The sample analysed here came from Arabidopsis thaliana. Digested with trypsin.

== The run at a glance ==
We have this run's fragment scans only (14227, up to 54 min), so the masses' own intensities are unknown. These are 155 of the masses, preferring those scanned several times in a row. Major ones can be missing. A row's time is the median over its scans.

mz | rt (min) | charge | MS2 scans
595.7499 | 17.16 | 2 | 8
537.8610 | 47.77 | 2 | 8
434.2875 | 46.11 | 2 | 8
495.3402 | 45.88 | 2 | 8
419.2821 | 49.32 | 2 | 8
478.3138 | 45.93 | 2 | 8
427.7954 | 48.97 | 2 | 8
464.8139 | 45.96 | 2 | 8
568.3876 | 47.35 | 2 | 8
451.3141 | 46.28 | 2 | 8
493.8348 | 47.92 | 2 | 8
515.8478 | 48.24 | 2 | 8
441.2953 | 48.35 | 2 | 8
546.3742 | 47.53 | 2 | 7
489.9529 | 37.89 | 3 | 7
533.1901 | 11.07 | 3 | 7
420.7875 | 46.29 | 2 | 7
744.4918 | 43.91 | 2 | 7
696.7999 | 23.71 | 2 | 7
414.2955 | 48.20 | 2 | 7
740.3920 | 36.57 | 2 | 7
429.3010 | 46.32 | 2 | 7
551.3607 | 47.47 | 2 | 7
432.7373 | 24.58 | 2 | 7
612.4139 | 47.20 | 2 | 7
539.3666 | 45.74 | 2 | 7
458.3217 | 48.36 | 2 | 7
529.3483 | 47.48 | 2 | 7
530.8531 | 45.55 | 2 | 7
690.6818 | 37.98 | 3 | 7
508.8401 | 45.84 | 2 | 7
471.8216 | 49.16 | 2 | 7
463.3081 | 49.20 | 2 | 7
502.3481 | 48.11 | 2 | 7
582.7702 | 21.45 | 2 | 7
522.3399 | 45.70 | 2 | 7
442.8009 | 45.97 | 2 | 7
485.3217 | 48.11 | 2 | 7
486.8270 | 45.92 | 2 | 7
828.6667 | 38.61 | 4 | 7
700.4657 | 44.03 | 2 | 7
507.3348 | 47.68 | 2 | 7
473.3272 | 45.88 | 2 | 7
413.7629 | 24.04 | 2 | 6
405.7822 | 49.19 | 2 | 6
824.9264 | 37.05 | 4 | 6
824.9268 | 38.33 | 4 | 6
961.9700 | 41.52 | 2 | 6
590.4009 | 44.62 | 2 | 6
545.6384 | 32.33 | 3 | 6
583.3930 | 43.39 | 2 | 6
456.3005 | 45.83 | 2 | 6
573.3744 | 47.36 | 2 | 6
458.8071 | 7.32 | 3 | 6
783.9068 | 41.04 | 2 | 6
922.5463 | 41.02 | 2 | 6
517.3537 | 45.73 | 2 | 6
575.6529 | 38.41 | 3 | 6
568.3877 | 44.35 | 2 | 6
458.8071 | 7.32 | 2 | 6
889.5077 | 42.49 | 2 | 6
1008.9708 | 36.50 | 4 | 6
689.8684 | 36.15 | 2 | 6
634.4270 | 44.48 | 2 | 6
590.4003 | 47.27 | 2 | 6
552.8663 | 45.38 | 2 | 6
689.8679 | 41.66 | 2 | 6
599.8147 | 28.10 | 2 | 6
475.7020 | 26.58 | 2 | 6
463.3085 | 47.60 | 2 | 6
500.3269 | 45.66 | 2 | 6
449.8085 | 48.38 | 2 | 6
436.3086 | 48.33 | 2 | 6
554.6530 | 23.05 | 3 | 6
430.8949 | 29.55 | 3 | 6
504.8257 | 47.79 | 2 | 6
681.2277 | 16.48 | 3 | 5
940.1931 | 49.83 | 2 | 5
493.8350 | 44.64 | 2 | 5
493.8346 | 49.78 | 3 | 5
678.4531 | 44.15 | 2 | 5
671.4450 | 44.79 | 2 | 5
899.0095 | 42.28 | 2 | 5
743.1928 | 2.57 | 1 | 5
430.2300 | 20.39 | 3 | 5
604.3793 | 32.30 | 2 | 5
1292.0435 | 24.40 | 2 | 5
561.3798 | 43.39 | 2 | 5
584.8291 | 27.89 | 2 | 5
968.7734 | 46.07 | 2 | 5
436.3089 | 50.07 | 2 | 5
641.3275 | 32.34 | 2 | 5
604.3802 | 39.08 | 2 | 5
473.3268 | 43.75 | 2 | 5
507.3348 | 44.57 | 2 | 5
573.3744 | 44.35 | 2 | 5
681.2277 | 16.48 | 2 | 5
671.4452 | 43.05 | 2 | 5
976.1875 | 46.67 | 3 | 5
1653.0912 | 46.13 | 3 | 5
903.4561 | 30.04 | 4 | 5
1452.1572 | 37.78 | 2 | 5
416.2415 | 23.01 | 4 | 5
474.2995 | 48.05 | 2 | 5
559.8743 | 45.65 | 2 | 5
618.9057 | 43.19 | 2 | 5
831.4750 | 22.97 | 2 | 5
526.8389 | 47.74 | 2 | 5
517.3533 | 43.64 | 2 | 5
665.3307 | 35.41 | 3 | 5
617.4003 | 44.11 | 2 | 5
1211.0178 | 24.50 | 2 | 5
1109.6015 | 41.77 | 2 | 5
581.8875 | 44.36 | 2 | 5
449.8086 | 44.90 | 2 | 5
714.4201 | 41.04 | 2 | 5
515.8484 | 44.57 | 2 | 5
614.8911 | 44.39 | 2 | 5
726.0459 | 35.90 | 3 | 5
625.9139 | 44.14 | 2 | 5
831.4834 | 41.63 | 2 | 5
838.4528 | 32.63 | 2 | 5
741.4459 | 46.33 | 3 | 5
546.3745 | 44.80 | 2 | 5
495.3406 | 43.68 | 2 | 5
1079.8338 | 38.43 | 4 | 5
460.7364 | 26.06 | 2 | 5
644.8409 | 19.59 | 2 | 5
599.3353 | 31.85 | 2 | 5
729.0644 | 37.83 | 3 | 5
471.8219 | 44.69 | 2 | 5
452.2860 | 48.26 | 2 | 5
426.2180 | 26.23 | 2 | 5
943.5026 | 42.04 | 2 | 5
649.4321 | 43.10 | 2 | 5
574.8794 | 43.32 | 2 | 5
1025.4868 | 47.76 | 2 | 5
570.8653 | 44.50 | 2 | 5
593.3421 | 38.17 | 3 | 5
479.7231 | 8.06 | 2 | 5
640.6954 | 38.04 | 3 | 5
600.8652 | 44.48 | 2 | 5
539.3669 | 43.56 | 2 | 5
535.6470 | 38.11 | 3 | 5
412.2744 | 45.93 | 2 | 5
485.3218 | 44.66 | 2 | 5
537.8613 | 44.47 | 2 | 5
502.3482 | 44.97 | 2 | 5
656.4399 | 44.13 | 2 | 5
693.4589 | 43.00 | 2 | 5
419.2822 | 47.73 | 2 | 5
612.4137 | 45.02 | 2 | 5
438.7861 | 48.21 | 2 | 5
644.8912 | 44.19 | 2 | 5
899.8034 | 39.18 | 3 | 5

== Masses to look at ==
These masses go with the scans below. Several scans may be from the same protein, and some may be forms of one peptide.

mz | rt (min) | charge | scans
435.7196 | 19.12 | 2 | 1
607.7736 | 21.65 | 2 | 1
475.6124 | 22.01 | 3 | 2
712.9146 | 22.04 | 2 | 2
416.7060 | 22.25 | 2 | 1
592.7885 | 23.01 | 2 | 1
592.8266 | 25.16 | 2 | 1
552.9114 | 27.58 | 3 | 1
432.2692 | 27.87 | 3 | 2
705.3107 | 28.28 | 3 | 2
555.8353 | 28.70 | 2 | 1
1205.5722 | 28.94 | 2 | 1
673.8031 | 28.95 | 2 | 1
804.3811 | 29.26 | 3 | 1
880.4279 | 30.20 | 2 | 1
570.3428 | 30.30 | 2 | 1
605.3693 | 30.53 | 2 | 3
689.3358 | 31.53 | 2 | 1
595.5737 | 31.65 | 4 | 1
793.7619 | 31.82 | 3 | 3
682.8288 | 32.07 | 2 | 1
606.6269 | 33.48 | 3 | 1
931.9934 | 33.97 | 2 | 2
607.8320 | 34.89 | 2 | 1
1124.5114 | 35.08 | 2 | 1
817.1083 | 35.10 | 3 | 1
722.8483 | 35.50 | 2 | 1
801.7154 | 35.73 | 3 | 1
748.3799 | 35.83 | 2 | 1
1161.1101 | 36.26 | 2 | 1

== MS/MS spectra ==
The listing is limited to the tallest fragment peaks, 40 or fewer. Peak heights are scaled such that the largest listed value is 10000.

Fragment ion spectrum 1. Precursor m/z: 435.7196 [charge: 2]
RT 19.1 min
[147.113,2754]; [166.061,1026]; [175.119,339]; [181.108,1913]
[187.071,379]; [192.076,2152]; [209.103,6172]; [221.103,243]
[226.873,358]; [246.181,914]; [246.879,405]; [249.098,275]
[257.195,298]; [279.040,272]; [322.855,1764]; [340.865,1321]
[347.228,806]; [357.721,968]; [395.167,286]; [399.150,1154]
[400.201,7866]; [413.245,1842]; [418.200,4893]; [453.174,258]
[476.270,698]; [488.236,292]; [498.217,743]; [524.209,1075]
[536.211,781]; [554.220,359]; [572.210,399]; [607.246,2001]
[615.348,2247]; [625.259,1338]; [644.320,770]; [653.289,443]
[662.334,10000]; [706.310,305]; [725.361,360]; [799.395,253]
Interpretation: AHGEETVK - 99%
Peak identities: {"y1": 147.113, "a2": 181.108, "internal-GE": 187.071, "b2": 209.103, "y2": 246.181, "y3": 347.228, "b4": 395.167, "y7²⁺": 400.201, "internal-HGEE": 453.174, "y4": 476.270, "b5": 524.209, "b6-H2O": 607.246, "b6": 625.259, "y6-H2O": 644.320, "y6": 662.334, "b7-H2O": 706.310, "y7": 799.395}

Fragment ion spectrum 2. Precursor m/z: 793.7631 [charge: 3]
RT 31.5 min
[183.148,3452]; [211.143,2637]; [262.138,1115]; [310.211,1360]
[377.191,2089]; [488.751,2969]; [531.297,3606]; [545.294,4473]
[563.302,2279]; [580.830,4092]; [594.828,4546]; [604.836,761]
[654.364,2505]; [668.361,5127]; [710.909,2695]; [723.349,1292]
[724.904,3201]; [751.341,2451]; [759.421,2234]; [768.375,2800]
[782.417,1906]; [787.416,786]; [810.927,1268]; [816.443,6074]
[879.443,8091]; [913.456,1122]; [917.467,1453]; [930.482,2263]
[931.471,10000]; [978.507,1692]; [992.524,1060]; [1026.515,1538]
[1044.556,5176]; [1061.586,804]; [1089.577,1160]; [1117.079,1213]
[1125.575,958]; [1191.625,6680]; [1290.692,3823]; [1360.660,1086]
Interpretation: YGRPGGYKPIVFIN(deam)GPVSTLDK - 99%
Peak identities: {"internal-PI-CO": 183.148, "internal-PI": 211.143, "y2": 262.138, "internal-PIV": 310.211, "b3": 377.191, "b9²⁺": 488.751, "b10²⁺": 545.294, "y5": 563.302, "b11²⁺": 594.828, "b12²⁺": 668.361, "b13²⁺": 724.904, "y7": 759.421, "b14²⁺": 782.417, "b15²⁺": 810.927, "y8": 816.443, "b8": 879.443, "y9-H2O": 913.456, "y9": 931.471, "y10": 1044.556, "a10": 1061.586, "b10": 1089.577, "b21²⁺": 1117.079, "y11": 1191.625, "y12": 1290.692}

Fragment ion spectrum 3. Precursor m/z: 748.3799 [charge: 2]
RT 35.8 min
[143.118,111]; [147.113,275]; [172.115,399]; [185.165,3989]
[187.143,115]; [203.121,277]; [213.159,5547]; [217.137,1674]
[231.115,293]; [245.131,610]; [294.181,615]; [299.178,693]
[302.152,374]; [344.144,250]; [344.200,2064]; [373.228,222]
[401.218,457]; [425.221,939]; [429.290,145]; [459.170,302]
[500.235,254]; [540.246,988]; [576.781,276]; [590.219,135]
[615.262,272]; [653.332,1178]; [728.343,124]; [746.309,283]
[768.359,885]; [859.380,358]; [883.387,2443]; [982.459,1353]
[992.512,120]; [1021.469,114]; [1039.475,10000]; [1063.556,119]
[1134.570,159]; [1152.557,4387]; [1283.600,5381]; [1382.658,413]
Interpretation: IVMLGVDDLDMFK - 99%
Peak identities: {"y1": 147.113, "a2": 185.165, "internal-VM-CO": 203.121, "b2": 213.159, "internal-ML-CO": 217.137, "internal-VM": 231.115, "internal-ML": 245.131, "y2": 294.181, "internal-MLG": 302.152, "internal-DDL": 344.144, "b3": 344.200, "internal-VMLG": 401.218, "y3": 425.221, "internal-DDLD": 459.170, "y4": 540.246, "y10²⁺": 576.781, "y5": 653.332, "y6": 768.359, "y7": 883.387, "y8": 982.459, "y9-H2O": 1021.469, "y9": 1039.475, "y10": 1152.557, "y11": 1283.600, "y12": 1382.658}

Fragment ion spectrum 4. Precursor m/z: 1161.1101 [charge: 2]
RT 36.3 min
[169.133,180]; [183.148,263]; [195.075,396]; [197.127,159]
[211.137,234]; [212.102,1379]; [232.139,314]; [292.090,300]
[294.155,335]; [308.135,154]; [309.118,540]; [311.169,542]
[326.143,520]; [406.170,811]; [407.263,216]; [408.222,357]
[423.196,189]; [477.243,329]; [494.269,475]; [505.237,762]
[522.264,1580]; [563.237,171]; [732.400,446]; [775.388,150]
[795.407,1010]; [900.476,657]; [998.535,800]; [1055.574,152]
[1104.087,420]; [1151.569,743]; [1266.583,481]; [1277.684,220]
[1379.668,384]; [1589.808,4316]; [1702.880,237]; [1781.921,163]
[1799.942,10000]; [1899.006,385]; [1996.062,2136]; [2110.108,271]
Interpretation: NPNPVPIPLIDVNYLVESDGR - 99%
Peak identities: {"internal-PV-CO": 169.133, "b2-NH3": 195.075, "internal-PV": 197.127, "b2": 212.102, "y2": 232.139, "b3-H2O": 308.135, "b3-NH3": 309.118, "internal-NPV": 311.169, "b3": 326.143, "b4-NH3": 406.170, "internal-PVPI": 407.263, "internal-PNPV": 408.222, "b4": 423.196, "a5": 494.269, "b5-NH3": 505.237, "b5": 522.264, "y5": 563.237, "b7": 732.400, "y7": 775.388, "y14²⁺": 795.407, "y16²⁺": 900.476, "y18²⁺": 998.535, "y20²⁺": 1104.087, "y10": 1151.569, "y11": 1266.583, "y12": 1379.668, "y14": 1589.808, "y15": 1702.880, "y16-H2O": 1781.921, "y16": 1799.942, "y17": 1899.006, "y18": 1996.062, "y19": 2110.108}

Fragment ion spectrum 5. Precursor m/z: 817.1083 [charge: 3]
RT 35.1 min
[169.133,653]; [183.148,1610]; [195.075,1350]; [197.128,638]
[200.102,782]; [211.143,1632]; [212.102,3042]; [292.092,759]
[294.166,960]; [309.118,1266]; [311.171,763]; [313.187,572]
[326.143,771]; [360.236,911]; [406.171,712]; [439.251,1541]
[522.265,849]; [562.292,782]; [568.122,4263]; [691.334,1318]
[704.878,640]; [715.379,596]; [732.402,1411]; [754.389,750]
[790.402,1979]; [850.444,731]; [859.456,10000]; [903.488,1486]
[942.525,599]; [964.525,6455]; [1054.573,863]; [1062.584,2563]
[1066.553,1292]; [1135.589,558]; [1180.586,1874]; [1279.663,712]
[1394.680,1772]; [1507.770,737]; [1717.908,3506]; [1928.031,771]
Compared with scan 4, this peptide measures about 128.10 Da heavier. The peaks in common include that scan's b2, b3, b5 and b7. Moved by the same mass: scan 4's y2 to 360.236 (y3 here), y5 to 691.334 (y6 here), y7 to 903.488 (y8 here), y10 to 1279.663 (y11 here), y11 to 1394.680 (y12 here).
Interpretation: NPNPVPIPLIDVNYLVESDGRK - 99%
Peak identities: {"internal-PV-CO": 169.133, "internal-PI-CO": 183.148, "b2-NH3": 195.075, "internal-PV": 197.128, "internal-PI": 211.143, "b2": 212.102, "b3-NH3": 309.118, "internal-NPV": 311.171, "b3": 326.143, "y3": 360.236, "b4-NH3": 406.171, "internal-PLID": 439.251, "b5": 522.265, "y5": 562.292, "y6": 691.334, "b7-NH3": 715.379, "b7": 732.402, "y13²⁺": 754.389, "y7": 790.402, "y15-H2O²⁺": 850.444, "y15²⁺": 859.456, "y8": 903.488, "y17²⁺": 964.525, "y19²⁺": 1062.584, "y9": 1066.553, "y10": 1180.586, "y11": 1279.663, "y12": 1394.680, "y13": 1507.770, "y15": 1717.908, "y17": 1928.031}

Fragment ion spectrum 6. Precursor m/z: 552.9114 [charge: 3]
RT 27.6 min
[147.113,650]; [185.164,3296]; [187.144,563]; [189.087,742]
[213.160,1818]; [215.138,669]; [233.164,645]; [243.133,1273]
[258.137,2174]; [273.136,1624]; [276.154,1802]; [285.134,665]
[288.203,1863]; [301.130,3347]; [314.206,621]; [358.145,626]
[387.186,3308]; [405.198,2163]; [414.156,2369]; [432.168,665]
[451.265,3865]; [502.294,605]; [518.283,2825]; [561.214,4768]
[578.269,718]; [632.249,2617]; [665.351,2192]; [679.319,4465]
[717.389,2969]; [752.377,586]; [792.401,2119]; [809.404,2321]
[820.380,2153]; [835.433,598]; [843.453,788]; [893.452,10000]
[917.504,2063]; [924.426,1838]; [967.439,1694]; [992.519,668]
Interpretation: HYMEATDGSFIEEK - 99%
Peak identities: {"y1": 147.113, "internal-IE-CO": 215.138, "internal-IE": 243.133, "a2": 273.136, "y2": 276.154, "b2": 301.130, "b6-H2O²⁺": 358.145, "y3-H2O": 387.186, "y3": 405.198, "b3-H2O": 414.156, "b3": 432.168, "y4": 518.283, "b4": 561.214, "b5": 632.249, "y5": 665.351, "y6": 752.377, "y7": 809.404, "y8": 924.426}

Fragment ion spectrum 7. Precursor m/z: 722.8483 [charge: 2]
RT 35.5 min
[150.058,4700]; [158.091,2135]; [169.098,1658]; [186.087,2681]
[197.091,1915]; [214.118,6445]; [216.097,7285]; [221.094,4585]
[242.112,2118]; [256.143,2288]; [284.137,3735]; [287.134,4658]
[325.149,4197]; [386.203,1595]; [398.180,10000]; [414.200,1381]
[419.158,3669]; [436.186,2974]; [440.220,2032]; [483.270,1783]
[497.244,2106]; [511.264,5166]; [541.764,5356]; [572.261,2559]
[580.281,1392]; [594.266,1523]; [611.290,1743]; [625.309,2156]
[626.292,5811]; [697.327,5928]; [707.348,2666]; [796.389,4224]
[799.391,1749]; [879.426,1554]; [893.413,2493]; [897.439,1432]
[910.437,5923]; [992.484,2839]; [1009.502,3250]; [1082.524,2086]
Interpretation: VNPWNIDAVTNAM - 99%
Peak identities: {"y1": 150.058, "b2-NH3": 197.091, "b2": 214.118, "y2": 221.094, "internal-TNA": 287.134, "internal-AVTN": 386.203, "internal-NPW": 398.180, "y4-NH3": 419.158, "y4": 436.186, "b4": 497.244, "internal-PWNI": 511.264, "b5-NH3": 594.266, "b5": 611.290, "internal-PWNID": 626.292, "internal-PWNIDA": 697.327, "b6-NH3": 707.348, "b8-NH3": 893.413, "b8": 910.437, "b9-NH3": 992.484, "b9": 1009.502}

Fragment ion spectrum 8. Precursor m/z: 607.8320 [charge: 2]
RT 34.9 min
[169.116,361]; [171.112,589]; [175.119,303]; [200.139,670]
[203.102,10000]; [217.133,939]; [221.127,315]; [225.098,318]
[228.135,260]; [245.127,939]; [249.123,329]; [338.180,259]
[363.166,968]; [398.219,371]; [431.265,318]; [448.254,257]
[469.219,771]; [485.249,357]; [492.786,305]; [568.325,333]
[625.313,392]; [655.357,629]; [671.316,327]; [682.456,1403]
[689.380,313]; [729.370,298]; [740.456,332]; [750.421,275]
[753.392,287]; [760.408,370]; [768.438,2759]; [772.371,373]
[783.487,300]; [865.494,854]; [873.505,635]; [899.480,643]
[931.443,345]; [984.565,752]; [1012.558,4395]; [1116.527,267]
Interpretation: LGIFLHSPFPS - 99%
Peak identities: {"b2": 171.112, "y2": 203.102, "internal-PF-CO": 217.133, "internal-HS": 225.098, "internal-PF": 245.127, "internal-LHS": 338.180, "internal-FLH": 398.219, "b4": 431.265, "internal-HSPF": 469.219, "internal-FLHS": 485.249, "y6": 671.316, "b7-H2O": 750.421, "b7": 768.438, "b8": 865.494, "a9": 984.565, "b9": 1012.558}

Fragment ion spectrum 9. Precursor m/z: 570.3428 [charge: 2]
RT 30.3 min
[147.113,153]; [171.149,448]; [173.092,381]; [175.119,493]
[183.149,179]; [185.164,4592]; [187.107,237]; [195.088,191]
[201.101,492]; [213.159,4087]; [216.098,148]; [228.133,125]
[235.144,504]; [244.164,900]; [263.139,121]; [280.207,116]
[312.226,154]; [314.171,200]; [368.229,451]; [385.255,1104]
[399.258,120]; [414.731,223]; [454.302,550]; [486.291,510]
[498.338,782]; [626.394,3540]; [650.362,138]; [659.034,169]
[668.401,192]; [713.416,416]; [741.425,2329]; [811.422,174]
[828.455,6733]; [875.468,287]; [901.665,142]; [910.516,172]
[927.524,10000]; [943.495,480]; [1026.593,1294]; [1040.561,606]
Interpretation: IVVSN(deam)QLPLR - 98%
Peak identities: {"y1": 175.119, "a2": 185.164, "internal-VS": 187.107, "b2": 213.159, "b3": 312.226, "y3-NH3": 368.229, "y3": 385.255, "b4": 399.258, "y7²⁺": 414.731, "y4": 498.338, "y5": 626.394, "y6": 741.425, "y7-NH3": 811.422, "y7": 828.455, "y8": 927.524, "y9": 1026.593}

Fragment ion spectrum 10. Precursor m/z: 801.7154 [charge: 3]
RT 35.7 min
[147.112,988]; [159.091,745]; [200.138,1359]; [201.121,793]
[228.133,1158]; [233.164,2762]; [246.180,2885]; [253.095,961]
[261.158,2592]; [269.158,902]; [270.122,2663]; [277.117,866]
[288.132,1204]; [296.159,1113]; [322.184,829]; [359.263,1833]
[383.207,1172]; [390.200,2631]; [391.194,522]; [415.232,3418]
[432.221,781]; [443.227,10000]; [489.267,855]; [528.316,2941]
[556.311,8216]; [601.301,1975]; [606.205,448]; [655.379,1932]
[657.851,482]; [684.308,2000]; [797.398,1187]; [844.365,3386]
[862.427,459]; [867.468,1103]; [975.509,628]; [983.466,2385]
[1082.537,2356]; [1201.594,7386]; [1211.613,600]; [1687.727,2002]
Interpretation: IFEVLNPDDDYVWIHDYHL - 99%
Peak identities: {"Imm-W": 159.091, "a2": 233.164, "b2": 261.158, "y2": 269.158, "b3": 390.200, "y3": 432.221, "b4": 489.267, "y5": 684.308, "y6": 797.398, "y13²⁺": 844.365, "y7": 983.466, "y8": 1082.537, "y13": 1687.727}

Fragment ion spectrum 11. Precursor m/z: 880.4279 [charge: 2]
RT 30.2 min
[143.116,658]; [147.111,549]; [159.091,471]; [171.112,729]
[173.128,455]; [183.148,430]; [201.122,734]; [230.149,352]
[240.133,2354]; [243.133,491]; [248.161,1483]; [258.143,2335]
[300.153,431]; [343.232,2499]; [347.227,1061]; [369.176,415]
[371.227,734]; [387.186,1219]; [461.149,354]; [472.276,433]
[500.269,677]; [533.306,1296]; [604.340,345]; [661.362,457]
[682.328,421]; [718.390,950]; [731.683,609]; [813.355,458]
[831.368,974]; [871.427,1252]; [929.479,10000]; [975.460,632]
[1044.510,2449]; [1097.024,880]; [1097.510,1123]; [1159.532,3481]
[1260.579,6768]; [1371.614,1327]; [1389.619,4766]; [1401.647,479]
Interpretation: LSGLETDDPNGGAWVTK - 99%
Peak identities: {"internal-GL-CO": 143.116, "y1": 147.111, "Imm-W": 159.091, "internal-GL": 171.112, "a2": 173.128, "b2": 201.122, "a3": 230.149, "b3-H2O": 240.133, "internal-LE": 243.133, "y2": 248.161, "b3": 258.143, "internal-GLE": 300.153, "a4": 343.232, "y3": 347.227, "b4": 371.227, "internal-SGLE": 387.186, "internal-ETDD": 461.149, "a5": 472.276, "b5": 500.269, "y4": 533.306, "y5": 604.340, "y6": 661.362, "y7": 718.390, "b8-H2O": 813.355, "b8": 831.368, "y9": 929.479, "y10": 1044.510, "y11": 1159.532, "y12": 1260.579, "y13-H2O": 1371.614, "y13": 1389.619}

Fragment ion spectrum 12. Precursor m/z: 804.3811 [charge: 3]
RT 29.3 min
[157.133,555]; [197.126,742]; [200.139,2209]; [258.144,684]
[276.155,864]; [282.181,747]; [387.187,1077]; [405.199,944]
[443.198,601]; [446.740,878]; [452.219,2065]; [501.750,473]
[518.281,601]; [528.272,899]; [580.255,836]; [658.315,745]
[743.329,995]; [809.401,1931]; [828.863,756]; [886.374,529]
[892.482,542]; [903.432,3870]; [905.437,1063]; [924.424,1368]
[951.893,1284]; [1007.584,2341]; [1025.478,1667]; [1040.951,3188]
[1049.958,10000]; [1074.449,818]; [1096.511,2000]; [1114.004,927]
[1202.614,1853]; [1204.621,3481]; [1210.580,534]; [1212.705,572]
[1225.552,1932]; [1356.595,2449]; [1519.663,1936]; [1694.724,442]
Compared with scan 6, the neutral mass is about 754.41 Da heavier. Shared peaks include that scan's y2, y3, y4, y7 and y8.
Interpretation: IAKPVMN(deam)HYMEATDGSFIEEK - 98%
Peak identities: {"a2": 157.133, "b4-NH3²⁺": 197.126, "internal-AK": 200.139, "y2-H2O": 258.144, "y2": 276.155, "y3-H2O": 387.187, "y3": 405.199, "internal-PVMN(deam)": 443.198, "b8²⁺": 446.740, "y4": 518.281, "b9²⁺": 528.272, "internal-PVMN(deam)H": 580.255, "b11²⁺": 658.315, "y7": 809.401, "y14²⁺": 828.863, "y15²⁺": 886.374, "b8": 892.482, "y8": 924.424, "y16²⁺": 951.893, "y9": 1025.478, "y18-H2O²⁺": 1040.951, "y18²⁺": 1049.958, "y10": 1096.511, "y19²⁺": 1114.004, "y11": 1225.552, "y12": 1356.595, "y13": 1519.663}

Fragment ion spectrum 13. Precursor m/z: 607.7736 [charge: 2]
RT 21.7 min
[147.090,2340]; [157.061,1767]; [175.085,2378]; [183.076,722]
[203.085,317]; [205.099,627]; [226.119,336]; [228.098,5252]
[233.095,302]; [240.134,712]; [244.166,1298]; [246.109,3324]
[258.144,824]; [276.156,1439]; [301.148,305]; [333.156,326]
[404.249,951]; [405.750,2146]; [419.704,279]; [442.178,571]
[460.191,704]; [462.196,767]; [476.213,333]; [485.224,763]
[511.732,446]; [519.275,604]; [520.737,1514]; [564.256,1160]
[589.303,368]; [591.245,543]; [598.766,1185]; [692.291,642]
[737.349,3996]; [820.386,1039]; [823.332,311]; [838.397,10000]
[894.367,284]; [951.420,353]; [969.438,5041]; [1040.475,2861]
Interpretation: SSAMTMSDKEK - 99%
Peak identities: {"b2-H2O": 157.061, "internal-AM": 203.085, "internal-MT-CO": 205.099, "b3-H2O": 228.098, "internal-MT": 233.095, "b3": 246.109, "y2-H2O": 258.144, "y2": 276.156, "y3": 404.249, "y7²⁺": 419.704, "b5-H2O": 460.191, "y8-H2O²⁺": 476.213, "y8²⁺": 485.224, "y9-H2O²⁺": 511.732, "y4": 519.275, "y9²⁺": 520.737, "y10²⁺": 564.256, "p-H2O²⁺": 598.766, "y6": 737.349, "y7-H2O": 820.386, "y7": 838.397, "y8-H2O": 951.420, "y8": 969.438, "y9": 1040.475}

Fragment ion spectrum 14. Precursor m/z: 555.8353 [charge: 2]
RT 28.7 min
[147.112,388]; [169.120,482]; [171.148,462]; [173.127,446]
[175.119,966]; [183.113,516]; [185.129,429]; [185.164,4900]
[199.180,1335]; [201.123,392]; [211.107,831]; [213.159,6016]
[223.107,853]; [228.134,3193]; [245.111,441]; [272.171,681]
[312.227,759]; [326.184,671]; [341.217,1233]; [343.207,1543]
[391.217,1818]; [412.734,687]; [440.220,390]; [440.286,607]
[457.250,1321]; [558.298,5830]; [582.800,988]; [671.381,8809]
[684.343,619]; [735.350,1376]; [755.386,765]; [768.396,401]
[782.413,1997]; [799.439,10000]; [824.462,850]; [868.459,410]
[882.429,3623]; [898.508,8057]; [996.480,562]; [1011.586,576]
Interpretation: VLVQITNPAR - 99%
Peak identities: {"y1": 175.119, "a2": 185.164, "b2": 213.159, "internal-VQ": 228.134, "b3": 312.227, "y3-NH3": 326.184, "internal-LVQ": 341.217, "y3": 343.207, "y7-H2O²⁺": 391.217, "y4-NH3": 440.220, "b4": 440.286, "y4": 457.250, "y5": 558.298, "y6": 671.381, "y7-NH3": 782.413, "y7": 799.439, "y8": 898.508, "y9": 1011.586}

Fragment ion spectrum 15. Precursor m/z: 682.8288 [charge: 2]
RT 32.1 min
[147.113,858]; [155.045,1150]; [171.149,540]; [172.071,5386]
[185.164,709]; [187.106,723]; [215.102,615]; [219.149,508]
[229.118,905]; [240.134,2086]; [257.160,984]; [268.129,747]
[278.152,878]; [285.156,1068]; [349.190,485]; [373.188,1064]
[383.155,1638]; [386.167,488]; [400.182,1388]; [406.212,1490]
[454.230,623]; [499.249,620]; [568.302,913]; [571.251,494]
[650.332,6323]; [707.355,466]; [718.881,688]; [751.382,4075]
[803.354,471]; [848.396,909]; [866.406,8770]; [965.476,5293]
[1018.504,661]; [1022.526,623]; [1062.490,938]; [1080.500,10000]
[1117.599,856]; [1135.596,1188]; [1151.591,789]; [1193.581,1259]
Interpretation: GNIDVDTPFGAMK - 99%
Peak identities: {"y1": 147.113, "b2-NH3": 155.045, "b2": 172.071, "internal-DV-CO": 187.106, "internal-DV": 215.102, "internal-ID": 229.118, "a3": 257.160, "b3-NH3": 268.129, "y2": 278.152, "b3": 285.156, "y3": 349.190, "internal-PFGA": 373.188, "b4-NH3": 383.155, "b4": 400.182, "y4": 406.212, "b5": 499.249, "y6": 650.332, "y7": 751.382, "y8-H2O": 848.396, "y8": 866.406, "y9": 965.476, "y10-H2O": 1062.490, "y10": 1080.500, "y11": 1193.581}

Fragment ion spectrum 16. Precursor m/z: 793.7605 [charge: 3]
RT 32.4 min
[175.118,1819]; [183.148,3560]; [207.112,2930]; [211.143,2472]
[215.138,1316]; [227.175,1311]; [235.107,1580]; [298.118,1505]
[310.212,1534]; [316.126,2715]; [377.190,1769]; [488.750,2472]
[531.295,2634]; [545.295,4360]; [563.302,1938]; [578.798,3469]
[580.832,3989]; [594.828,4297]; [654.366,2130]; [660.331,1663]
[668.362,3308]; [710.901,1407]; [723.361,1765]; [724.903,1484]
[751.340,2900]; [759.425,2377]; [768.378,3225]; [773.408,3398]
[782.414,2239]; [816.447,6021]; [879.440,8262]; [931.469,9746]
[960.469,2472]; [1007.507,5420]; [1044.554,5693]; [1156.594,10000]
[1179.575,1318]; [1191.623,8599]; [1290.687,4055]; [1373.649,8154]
Same precursor as scan 2. Shared peaks include scan 2's b14²⁺, y5, y7, y8, y9, y10, y11 and y12.
Interpretation: YGRPGGYKPIVFIN(deam)GPVSTLDK - 99%
Peak identities: {"internal-PI-CO": 183.148, "internal-PI": 211.143, "internal-TL": 215.138, "internal-PIV": 310.212, "b3": 377.190, "b9²⁺": 488.750, "b10²⁺": 545.295, "y5": 563.302, "b11²⁺": 594.828, "b12²⁺": 668.362, "b13²⁺": 724.903, "b7": 751.340, "y7": 759.425, "b14-H2O²⁺": 773.408, "b14²⁺": 782.414, "y8": 816.447, "b8": 879.440, "y9": 931.469, "y10": 1044.554, "y11": 1191.623, "y12": 1290.687}

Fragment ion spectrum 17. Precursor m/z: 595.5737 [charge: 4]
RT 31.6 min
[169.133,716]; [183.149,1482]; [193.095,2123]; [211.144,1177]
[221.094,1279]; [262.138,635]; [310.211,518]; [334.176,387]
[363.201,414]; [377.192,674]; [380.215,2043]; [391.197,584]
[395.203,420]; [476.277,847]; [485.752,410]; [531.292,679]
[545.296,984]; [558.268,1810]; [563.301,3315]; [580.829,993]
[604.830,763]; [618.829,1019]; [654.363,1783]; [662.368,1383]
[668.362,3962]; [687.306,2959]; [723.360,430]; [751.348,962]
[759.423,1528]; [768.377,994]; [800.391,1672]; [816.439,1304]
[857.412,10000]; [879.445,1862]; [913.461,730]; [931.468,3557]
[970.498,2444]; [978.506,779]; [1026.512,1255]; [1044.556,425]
The same neutral mass as scan 2, at another charge and at about the same time. Recurring here: that scan's b10²⁺, b12²⁺, y2, y5, y7, y8, y9 and y10.
Interpretation: YGRPGGYKPIVFIN(deam)GPVSTLDK - 98%
Peak identities: {"internal-PI-CO": 183.149, "a2": 193.095, "internal-PI": 211.144, "b2": 221.094, "y2": 262.138, "internal-PIV": 310.211, "b3": 377.192, "y7²⁺": 380.215, "y4": 476.277, "b10²⁺": 545.296, "y5": 563.301, "y6": 662.368, "b12²⁺": 668.362, "a7": 723.360, "b7": 751.348, "y7": 759.423, "y8": 816.439, "b8": 879.445, "y9-H2O": 913.461, "y9": 931.468, "y10": 1044.556}

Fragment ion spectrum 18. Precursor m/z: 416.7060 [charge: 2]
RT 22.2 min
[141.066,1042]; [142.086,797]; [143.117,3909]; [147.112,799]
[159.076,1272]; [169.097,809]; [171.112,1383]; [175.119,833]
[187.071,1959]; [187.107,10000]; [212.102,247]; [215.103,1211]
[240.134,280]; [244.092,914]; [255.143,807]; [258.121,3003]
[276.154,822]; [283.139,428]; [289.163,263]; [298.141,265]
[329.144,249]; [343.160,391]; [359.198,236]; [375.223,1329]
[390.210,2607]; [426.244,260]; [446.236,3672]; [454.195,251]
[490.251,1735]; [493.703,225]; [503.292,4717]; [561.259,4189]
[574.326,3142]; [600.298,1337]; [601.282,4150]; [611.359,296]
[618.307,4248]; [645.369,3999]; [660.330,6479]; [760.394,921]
Interpretation: DVQDVEK - 99%
Peak identities: {"y1": 147.112, "a2": 187.107, "b2": 215.103, "y2": 276.154, "b3": 343.160, "y6²⁺": 359.198, "y3": 375.223, "y4": 490.251, "y5-H2O": 600.298, "y5-NH3": 601.282, "y5": 618.307}

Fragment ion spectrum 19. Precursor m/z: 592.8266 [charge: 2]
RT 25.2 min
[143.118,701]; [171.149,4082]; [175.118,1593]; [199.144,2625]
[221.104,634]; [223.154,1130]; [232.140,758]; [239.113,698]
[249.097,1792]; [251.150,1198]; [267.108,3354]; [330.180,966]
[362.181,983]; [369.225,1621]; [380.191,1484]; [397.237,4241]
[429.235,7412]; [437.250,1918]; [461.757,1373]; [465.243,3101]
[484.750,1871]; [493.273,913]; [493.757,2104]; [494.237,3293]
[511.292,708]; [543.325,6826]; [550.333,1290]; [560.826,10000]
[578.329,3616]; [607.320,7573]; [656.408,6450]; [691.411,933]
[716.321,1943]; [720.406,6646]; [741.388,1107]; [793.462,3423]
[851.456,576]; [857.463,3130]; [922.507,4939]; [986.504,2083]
Interpretation: VVEHLIATM(ox)R - 99%
Peak identities: {"a2": 171.149, "y1": 175.118, "b2": 199.144, "internal-HL-CO": 223.154, "internal-EH-CO": 239.113, "internal-EH-H2O": 249.097, "internal-HL": 251.150, "internal-EH": 267.108, "internal-EHL-H2O": 362.181, "internal-EHL": 380.191, "y7-CH4SO²⁺": 397.237, "y7²⁺": 429.235, "a4": 437.250, "y8-CH4SO²⁺": 461.757, "b4": 465.243, "y8-H2O²⁺": 484.750, "internal-EHLI": 493.273, "y8²⁺": 493.757, "y4": 494.237, "y5-CH4SO": 543.325, "a5": 550.333, "p-CH4SO²⁺": 560.826, "b5": 578.329, "y5": 607.320, "y6-CH4SO": 656.408, "b6": 691.411, "y6": 720.406, "y7-CH4SO": 793.462, "y7": 857.463, "y8-CH4SO": 922.507, "y8": 986.504}

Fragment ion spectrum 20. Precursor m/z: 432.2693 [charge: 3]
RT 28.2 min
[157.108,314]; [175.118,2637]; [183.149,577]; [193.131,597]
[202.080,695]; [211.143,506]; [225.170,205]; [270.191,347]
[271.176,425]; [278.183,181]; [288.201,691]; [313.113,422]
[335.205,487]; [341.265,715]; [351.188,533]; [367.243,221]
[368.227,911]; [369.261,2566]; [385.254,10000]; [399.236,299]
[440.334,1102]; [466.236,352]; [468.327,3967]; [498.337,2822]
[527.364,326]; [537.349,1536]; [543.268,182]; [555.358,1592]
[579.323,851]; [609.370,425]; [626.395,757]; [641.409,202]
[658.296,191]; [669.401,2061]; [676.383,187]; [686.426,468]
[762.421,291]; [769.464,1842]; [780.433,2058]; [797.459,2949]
Relative to scan 9, this peptide measures about 155.12 Da heavier. Recurring here: scan 9's y1, y3, y4 and y5.
Interpretation: RIVVSNQLPLR - 99%
Peak identities: {"y1-H2O": 157.108, "y1": 175.118, "internal-LP-CO": 183.149, "y3²⁺": 193.131, "internal-SN": 202.080, "internal-LP": 211.143, "b2": 270.191, "y2-NH3": 271.176, "b5²⁺": 278.183, "y2": 288.201, "b6²⁺": 335.205, "a3": 341.265, "y3-H2O": 367.243, "y3-NH3": 368.227, "b3": 369.261, "y3": 385.254, "b7²⁺": 399.236, "a4": 440.334, "b4": 468.327, "y4": 498.337, "a5": 527.364, "b5-H2O": 537.349, "b5": 555.358, "y5-NH3": 609.370, "y5": 626.395, "a6": 641.409, "b6": 669.401, "a7": 769.464, "b7-NH3": 780.433, "b7": 797.459}

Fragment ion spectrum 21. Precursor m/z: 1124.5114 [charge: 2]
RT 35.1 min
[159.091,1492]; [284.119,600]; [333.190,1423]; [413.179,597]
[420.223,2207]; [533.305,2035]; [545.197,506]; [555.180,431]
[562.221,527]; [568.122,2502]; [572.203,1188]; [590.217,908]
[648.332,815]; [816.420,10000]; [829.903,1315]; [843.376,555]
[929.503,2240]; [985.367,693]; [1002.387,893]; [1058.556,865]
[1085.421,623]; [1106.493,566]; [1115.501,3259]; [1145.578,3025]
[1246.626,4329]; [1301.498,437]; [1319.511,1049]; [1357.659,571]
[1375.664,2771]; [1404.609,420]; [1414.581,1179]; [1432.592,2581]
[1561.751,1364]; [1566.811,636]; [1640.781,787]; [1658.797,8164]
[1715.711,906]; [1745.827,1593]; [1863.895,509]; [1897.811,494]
Interpretation: WN(deam)SNSPWETSELPADLSWK - 85% / WNSN(deam)SPWETSELPADLSWK - 15%
These differ only in where the modification sits.
Peak identities (top candidate): {"Imm-W": 159.091, "y2": 333.190, "internal-PWE": 413.179, "y3": 420.223, "y4": 533.305, "a5": 562.221, "b5-H2O": 572.203, "b5": 590.217, "y5": 648.332, "y7": 816.420, "y14²⁺": 829.903, "y8": 929.503, "b8-NH3": 985.367, "b8": 1002.387, "y9": 1058.556, "b9-H2O": 1085.421, "p-H2O²⁺": 1115.501, "y10": 1145.578, "y11": 1246.626, "b11-H2O": 1301.498, "b11": 1319.511, "y12-H2O": 1357.659, "y12": 1375.664, "b12-H2O": 1414.581, "b12": 1432.592, "y13": 1561.751, "y14-H2O": 1640.781, "y14": 1658.797, "b15": 1715.711, "y15": 1745.827, "b17-H2O": 1897.811}

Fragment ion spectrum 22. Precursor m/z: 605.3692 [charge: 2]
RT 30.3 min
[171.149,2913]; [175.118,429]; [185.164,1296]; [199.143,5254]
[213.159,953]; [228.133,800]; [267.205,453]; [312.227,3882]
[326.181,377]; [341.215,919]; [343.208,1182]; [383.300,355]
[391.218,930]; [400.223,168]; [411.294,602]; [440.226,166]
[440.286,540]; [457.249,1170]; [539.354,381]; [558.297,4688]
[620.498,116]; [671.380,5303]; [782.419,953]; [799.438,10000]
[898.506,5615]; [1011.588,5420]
Against scan 14, the neutral mass is about 99.07 Da heavier. Recurring here: scan 14's y1, y3, y4, y5, y6, y7, y8 and y9. Shifted by that mass: scan 14's b2 to 312.227 (b3 here), b3 to 411.294 (b4 here), b4 to 539.354 (b5 here).
Interpretation: VVLVQITNPAR - 99%
Peak identities: {"a2": 171.149, "y1": 175.118, "internal-VL-CO": 185.164, "b2": 199.143, "internal-VL": 213.159, "internal-VQ": 228.133, "b3": 312.227, "y3-NH3": 326.181, "internal-LVQ": 341.215, "y3": 343.208, "a4": 383.300, "y7-H2O²⁺": 391.218, "y7²⁺": 400.223, "b4": 411.294, "y4-NH3": 440.226, "internal-VLVQ": 440.286, "y4": 457.249, "b5": 539.354, "y5": 558.297, "y6": 671.380, "y7-NH3": 782.419, "y7": 799.438, "y8": 898.506, "y9": 1011.588}

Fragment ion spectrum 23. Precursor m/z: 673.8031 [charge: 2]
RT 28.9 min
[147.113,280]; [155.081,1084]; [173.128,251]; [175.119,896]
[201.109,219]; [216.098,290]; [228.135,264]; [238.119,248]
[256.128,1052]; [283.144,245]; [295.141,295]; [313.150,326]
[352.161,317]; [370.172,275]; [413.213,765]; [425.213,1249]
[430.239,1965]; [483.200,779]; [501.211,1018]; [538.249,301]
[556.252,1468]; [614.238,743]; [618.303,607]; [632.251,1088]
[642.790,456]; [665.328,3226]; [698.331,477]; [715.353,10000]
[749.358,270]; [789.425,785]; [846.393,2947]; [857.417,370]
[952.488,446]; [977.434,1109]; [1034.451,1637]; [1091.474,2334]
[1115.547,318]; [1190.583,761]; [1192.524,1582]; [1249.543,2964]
Interpretation: PGTGGMMPGMPGTR - 99%
Peak identities: {"b2": 155.081, "y1": 175.119, "internal-GTG": 216.098, "a3": 228.135, "b3-H2O": 238.119, "b3": 256.128, "b4-H2O": 295.141, "b4": 313.150, "b5-H2O": 352.161, "b5": 370.172, "y4-NH3": 413.213, "y4": 430.239, "b6-H2O": 483.200, "b6": 501.211, "b7-H2O": 614.238, "y6": 618.303, "b7": 632.251, "y7-NH3": 698.331, "y7": 715.353, "y8": 846.393, "y9": 977.434, "y10": 1034.451, "y11": 1091.474, "y12": 1192.524, "y13": 1249.543}

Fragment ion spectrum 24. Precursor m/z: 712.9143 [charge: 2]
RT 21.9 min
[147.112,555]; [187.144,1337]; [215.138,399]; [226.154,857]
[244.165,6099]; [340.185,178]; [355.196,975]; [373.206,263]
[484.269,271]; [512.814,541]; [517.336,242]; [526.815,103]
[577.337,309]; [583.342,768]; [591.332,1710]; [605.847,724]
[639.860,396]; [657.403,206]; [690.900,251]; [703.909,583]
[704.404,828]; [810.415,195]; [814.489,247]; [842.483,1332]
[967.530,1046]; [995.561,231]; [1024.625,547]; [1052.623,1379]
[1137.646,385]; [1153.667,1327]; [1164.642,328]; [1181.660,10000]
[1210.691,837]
Interpretation: TISKARGQPLEPK - 99%
Peak identities: {"y1": 147.112, "a2": 187.144, "b2": 215.138, "y2-H2O": 226.154, "y2": 244.165, "internal-PLE": 340.185, "y3-H2O": 355.196, "y3": 373.206, "b5-NH3": 484.269, "b10²⁺": 526.815, "y5": 583.342, "b11²⁺": 591.332, "y11²⁺": 605.847, "b12²⁺": 639.860, "b6": 657.403, "p-H2O²⁺": 703.909, "p-NH3²⁺": 704.404, "a8": 814.489, "b8": 842.483, "y9": 995.561, "a10": 1024.625, "b10": 1052.623, "a11": 1153.667, "b11-NH3": 1164.642, "b11": 1181.660, "y11": 1210.691}

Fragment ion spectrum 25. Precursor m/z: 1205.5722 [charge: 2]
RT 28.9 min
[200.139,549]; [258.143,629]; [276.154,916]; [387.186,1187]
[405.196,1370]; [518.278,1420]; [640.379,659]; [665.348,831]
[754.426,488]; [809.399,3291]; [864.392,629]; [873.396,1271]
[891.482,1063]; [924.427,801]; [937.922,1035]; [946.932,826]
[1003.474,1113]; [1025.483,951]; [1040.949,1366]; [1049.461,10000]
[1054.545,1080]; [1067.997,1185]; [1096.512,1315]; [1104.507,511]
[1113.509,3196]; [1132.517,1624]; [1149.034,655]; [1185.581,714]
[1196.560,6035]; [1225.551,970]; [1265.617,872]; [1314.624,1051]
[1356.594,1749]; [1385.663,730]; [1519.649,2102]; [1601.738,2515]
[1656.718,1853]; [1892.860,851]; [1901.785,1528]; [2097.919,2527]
Against scan 12, the neutral mass is about 0.99 Da lighter. Shared peaks include that scan's y4, y7, y8, y9, y10, y11, y12 and y13. Moved by the same mass, divided by the ion's charge: scan 12's b8 to 891.482, y18²⁺ to 1049.461, y19²⁺ to 1113.509.
Interpretation: IAKPVMNHYMEATDGSFIEEK - 99%
Peak identities: {"internal-AK": 200.139, "y2-H2O": 258.143, "y2": 276.154, "y3-H2O": 387.186, "y3": 405.196, "y4": 518.278, "b6": 640.379, "y5": 665.348, "b7": 754.426, "y7": 809.399, "b16-H2O²⁺": 864.392, "b16²⁺": 873.396, "b8": 891.482, "y8": 924.427, "b17-H2O²⁺": 937.922, "b17²⁺": 946.932, "b18²⁺": 1003.474, "y9": 1025.483, "y18-NH3²⁺": 1040.949, "y18²⁺": 1049.461, "b9": 1054.545, "b19²⁺": 1067.997, "y10": 1096.512, "y19-H2O²⁺": 1104.507, "y19²⁺": 1113.509, "b20²⁺": 1132.517, "y20²⁺": 1149.034, "b10": 1185.581, "p-H2O²⁺": 1196.560, "y11": 1225.551, "b11": 1314.624, "y12": 1356.594, "b12": 1385.663, "y13": 1519.649, "b14": 1601.738, "y14": 1656.718, "b17": 1892.860, "y16": 1901.785, "y18": 2097.919}

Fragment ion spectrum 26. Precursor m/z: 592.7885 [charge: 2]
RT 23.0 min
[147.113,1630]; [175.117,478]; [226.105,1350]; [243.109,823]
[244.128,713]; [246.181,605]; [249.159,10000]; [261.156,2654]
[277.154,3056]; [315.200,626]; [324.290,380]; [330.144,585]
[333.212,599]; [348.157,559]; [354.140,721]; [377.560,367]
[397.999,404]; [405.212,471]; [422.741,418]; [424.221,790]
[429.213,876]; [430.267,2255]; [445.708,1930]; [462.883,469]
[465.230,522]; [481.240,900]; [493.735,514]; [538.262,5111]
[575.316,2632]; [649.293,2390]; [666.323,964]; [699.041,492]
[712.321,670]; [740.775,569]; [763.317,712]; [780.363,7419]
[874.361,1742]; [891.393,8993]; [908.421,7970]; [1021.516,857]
Interpretation: YLQNQGGYNK - 99%
Peak identities: {"y1": 147.113, "internal-QN": 243.109, "y2-NH3": 244.128, "a2": 249.159, "y2": 261.156, "b2": 277.154, "b3": 405.212, "y3": 424.221, "y4": 481.240, "y5": 538.262, "y6-NH3": 649.293, "y6": 666.323, "y7": 780.363, "y8-NH3": 891.393, "y8": 908.421, "y9": 1021.516}

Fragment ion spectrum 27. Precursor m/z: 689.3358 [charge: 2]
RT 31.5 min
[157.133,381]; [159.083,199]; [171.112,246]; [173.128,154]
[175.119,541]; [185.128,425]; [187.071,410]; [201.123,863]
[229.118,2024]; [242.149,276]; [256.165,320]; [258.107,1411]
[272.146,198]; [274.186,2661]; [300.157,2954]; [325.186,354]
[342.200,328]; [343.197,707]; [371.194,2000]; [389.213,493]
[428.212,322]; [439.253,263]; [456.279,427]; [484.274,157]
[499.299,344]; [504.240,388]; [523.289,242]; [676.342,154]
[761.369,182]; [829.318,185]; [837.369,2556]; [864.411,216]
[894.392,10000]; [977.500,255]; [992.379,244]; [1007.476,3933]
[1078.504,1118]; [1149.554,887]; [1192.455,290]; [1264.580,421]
Interpretation: LDAALGFGEDDVR - 99%
Peak identities: {"internal-AL-CO": 157.133, "internal-LG": 171.112, "y1": 175.119, "internal-AL": 185.128, "internal-DA": 187.071, "a2": 201.123, "b2": 229.118, "internal-ALG": 242.149, "internal-AAL": 256.165, "internal-DAA": 258.107, "y2": 274.186, "b3": 300.157, "a4": 343.197, "b4": 371.194, "y3": 389.213, "a5": 456.279, "b5": 484.274, "y4": 504.240, "b6-H2O": 523.289, "y7": 837.369, "y8": 894.392, "y9": 1007.476, "y10": 1078.504, "y11": 1149.554, "y12": 1264.580}

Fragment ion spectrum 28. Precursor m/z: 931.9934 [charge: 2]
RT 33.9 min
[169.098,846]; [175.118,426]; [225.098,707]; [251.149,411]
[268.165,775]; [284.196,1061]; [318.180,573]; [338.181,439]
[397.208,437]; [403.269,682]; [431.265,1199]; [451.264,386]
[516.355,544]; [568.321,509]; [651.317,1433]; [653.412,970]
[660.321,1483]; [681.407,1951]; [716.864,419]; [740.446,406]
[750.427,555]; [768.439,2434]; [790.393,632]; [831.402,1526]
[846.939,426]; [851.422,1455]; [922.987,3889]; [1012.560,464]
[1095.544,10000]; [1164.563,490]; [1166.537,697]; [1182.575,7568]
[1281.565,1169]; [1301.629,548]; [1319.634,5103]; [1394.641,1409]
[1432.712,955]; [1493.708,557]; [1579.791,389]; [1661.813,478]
Against scan 8, this peptide measures about 648.32 Da heavier. Recurring here: scan 8's b4, b7 and b9. Shifted by that mass: scan 8's y2 to 851.422 (y7 here), y6 to 1319.634 (y11 here).
Interpretation: LGIFLHSPFPSSEIYR - 99%
Peak identities: {"y1": 175.118, "internal-HS": 225.098, "internal-LH": 251.149, "b3": 284.196, "internal-GIF": 318.180, "y2": 338.181, "a4": 403.269, "b4": 431.265, "y3": 451.264, "y11-H2O²⁺": 651.317, "a6": 653.412, "y11²⁺": 660.321, "b6": 681.407, "y12²⁺": 716.864, "a7": 740.446, "b7-H2O": 750.427, "b7": 768.439, "y13²⁺": 790.393, "y14²⁺": 846.939, "y7": 851.422, "p-H2O²⁺": 922.987, "b9": 1012.560, "y9": 1095.544, "y10-H2O": 1164.563, "y10": 1182.575, "y11-H2O": 1301.629, "y11": 1319.634, "y12": 1432.712, "y13": 1579.791}

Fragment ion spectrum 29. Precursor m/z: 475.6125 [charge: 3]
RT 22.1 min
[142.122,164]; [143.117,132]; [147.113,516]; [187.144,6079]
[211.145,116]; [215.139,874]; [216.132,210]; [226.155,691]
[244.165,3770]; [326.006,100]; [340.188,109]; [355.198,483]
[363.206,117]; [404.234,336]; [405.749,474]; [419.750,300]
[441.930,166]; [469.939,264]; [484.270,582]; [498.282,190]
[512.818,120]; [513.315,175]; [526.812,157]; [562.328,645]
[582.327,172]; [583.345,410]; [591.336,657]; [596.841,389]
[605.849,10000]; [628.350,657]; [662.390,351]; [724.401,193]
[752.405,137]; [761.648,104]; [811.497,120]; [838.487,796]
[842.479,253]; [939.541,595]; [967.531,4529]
Same neutral mass as scan 24, at another charge and at about the same time. The peaks in common include scan 24's b2, b8, b10²⁺, b11²⁺, y1, y2, y5 and y11²⁺.
Interpretation: TISKARGQPLEPK - 99%
Peak identities: {"y1": 147.113, "a2": 187.144, "internal-PL": 211.145, "b2": 215.139, "internal-SK": 216.132, "y2-H2O": 226.155, "y2": 244.165, "internal-PLE": 340.188, "y3-H2O": 355.198, "y11³⁺": 404.234, "y12³⁺": 441.930, "p-NH3³⁺": 469.939, "b5-NH3": 484.270, "y9²⁺": 498.282, "b10²⁺": 526.812, "y10²⁺": 562.328, "b11-H2O²⁺": 582.327, "y5": 583.345, "b11²⁺": 591.336, "y11-H2O²⁺": 596.841, "y11²⁺": 605.849, "y12²⁺": 662.390, "b8": 842.479, "b9": 939.541}

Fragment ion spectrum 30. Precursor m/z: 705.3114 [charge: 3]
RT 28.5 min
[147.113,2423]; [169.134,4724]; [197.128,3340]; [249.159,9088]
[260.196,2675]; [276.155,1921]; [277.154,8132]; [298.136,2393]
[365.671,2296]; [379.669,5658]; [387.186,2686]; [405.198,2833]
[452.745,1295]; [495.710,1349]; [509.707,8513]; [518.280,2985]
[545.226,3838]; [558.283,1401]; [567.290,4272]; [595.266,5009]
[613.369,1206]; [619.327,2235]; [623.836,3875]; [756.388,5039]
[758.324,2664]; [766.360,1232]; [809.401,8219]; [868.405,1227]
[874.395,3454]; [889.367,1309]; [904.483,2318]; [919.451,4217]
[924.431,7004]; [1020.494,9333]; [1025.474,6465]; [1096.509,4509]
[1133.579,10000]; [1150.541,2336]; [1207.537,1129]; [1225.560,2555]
Relative to scan 25, this peptide measures about 296.22 Da lighter. The peaks in common include scan 25's y2, y3, y4, y7, y8, y9, y10 and y11. Shifted by that mass: scan 25's b8 to 595.266 (b5 here), b9 to 758.324 (b6 here), b10 to 889.367 (b7 here).
Interpretation: PVM(ox)NHYMEATDGSFIEEK - 98%
Peak identities: {"y1": 147.113, "a2": 169.134, "b2": 197.128, "y2": 276.155, "b5²⁺": 298.136, "b6²⁺": 379.669, "y3-H2O": 387.186, "y3": 405.198, "b8²⁺": 509.707, "y4": 518.280, "b9²⁺": 545.226, "b5": 595.266, "b6": 758.324, "y7": 809.401, "b7": 889.367, "y8": 924.431, "y9": 1025.474, "y10": 1096.509, "y11-H2O": 1207.537, "y11": 1225.560}

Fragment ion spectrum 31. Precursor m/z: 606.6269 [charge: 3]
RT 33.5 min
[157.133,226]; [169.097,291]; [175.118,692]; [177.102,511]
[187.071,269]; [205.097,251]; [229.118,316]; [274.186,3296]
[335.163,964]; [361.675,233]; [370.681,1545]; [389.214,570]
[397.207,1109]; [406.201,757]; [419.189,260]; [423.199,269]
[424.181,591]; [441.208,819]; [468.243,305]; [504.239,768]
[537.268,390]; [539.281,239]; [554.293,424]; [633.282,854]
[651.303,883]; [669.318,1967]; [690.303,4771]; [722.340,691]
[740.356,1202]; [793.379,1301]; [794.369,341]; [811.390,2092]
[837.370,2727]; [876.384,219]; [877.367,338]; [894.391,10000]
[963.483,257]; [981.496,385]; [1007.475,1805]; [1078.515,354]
Relative to scan 27, the neutral mass is about 440.20 Da heavier. Recurring here: scan 27's y1, y2, y3, y4, y7, y8, y9 and y10. Moved by the same mass: that scan's b2 to 669.318 (b7 here), b3 to 740.356 (b8 here), b4 to 811.390 (b9 here).
Interpretation: QGSPALDAALGFGEDDVR - 99%
Peak identities: {"internal-PA": 169.097, "y1": 175.118, "internal-GF-CO": 177.102, "internal-DA": 187.071, "internal-GF": 205.097, "internal-LD": 229.118, "y2": 274.186, "y3": 389.214, "internal-PALD": 397.207, "y7²⁺": 419.189, "b5-H2O": 423.199, "b5-NH3": 424.181, "b5": 441.208, "internal-PALDA": 468.243, "y4": 504.239, "b6-NH3": 537.268, "internal-PALDAA": 539.281, "b6": 554.293, "y5": 633.282, "b7-H2O": 651.303, "b7": 669.318, "y6": 690.303, "b8-H2O": 722.340, "b8": 740.356, "b9-H2O": 793.379, "b9-NH3": 794.369, "b9": 811.390, "y7": 837.370, "y8-H2O": 876.384, "y8-NH3": 877.367, "y8": 894.391, "b11-H2O": 963.483, "b11": 981.496, "y9": 1007.475, "y10": 1078.515}

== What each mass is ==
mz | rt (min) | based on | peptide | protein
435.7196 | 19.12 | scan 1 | AHGEETVK | hypothetical protein (A0A7G2EKA0)
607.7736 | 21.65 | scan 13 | SSAMTMSDKEK | TPS11
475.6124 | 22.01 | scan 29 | TISKARGQPLEPK | -
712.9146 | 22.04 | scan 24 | TISKARGQPLEPK | -
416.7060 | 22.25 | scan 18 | DVQDVEK | TPS11
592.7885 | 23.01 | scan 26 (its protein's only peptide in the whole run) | YLQNQGGYNK | F2J6.13 (rests on one peptide)
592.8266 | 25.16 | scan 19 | VVEHLIATM(ox)R | TPS11
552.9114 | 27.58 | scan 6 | HYMEATDGSFIEEK | TPS11
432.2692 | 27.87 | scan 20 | RIVVSNQLPLR | TPS11
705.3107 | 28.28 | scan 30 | PVM(ox)NHYMEATDGSFIEEK | TPS11
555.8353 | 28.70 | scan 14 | VLVQITNPAR | TPS11
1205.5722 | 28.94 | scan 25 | IAKPVMNHYMEATDGSFIEEK | TPS11
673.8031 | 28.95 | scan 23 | PGTGGMMPGMPGTR | EIF(ISO)4G2
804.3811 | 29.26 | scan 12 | IAKPVMN(deam)HYMEATDGSFIEEK | TPS11
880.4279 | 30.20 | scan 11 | LSGLETDDPNGGAWVTK | TPS11
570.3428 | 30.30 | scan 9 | IVVSN(deam)QLPLR | TPS11
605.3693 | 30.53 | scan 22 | VVLVQITNPAR | TPS11
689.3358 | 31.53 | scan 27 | LDAALGFGEDDVR | TPS11
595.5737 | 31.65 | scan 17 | YGRPGGYKPIVFIN(deam)GPVSTLDK | a variant or close relative of TPS11
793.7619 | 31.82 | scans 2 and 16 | YGRPGGYKPIVFIN(deam)GPVSTLDK | a variant or close relative of TPS11
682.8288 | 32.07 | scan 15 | GNIDVDTPFGAMK | hypothetical protein (A0A7G2EKA0)
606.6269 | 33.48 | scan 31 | QGSPALDAALGFGEDDVR | TPS11
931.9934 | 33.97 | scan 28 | LGIFLHSPFPSSEIYR | TPS11
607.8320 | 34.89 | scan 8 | LGIFLHSPFPS | TPS11
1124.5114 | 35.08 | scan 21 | WN(deam)SNSPWETSELPADLSWK (site uncertain) | TPS11
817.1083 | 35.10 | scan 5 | NPNPVPIPLIDVNYLVESDGRK | hypothetical protein (A0A7G2EKA0)
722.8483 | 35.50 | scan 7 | VNPWNIDAVTNAM | TPS11
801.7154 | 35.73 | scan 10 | IFEVLNPDDDYVWIHDYHL | TPS11
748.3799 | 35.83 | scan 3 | IVMLGVDDLDMFK | TPS11
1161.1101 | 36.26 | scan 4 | NPNPVPIPLIDVNYLVESDGR | hypothetical protein (A0A7G2EKA0)

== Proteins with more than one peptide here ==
- Scans 1, 4, 5 and 15: 4 peptides of hypothetical protein (AT9943_LOCUS9383, A0A7G2EKA0). These scans cover residues 93-114, 128-135 and 290-302 of its 335 residues.
- Scans 2, 3, 6, 7, 8, 9, 10, 11, 12, 13, 14, 16, 17, 18, 19, 20, 21, 22, 25, 27, 28, 30 and 31: 20 peptides of Probable alpha,alpha-trehalose-phosphate synthase [UDP-forming] 11 (TPS11, Q9ZV48) or of its close relatives.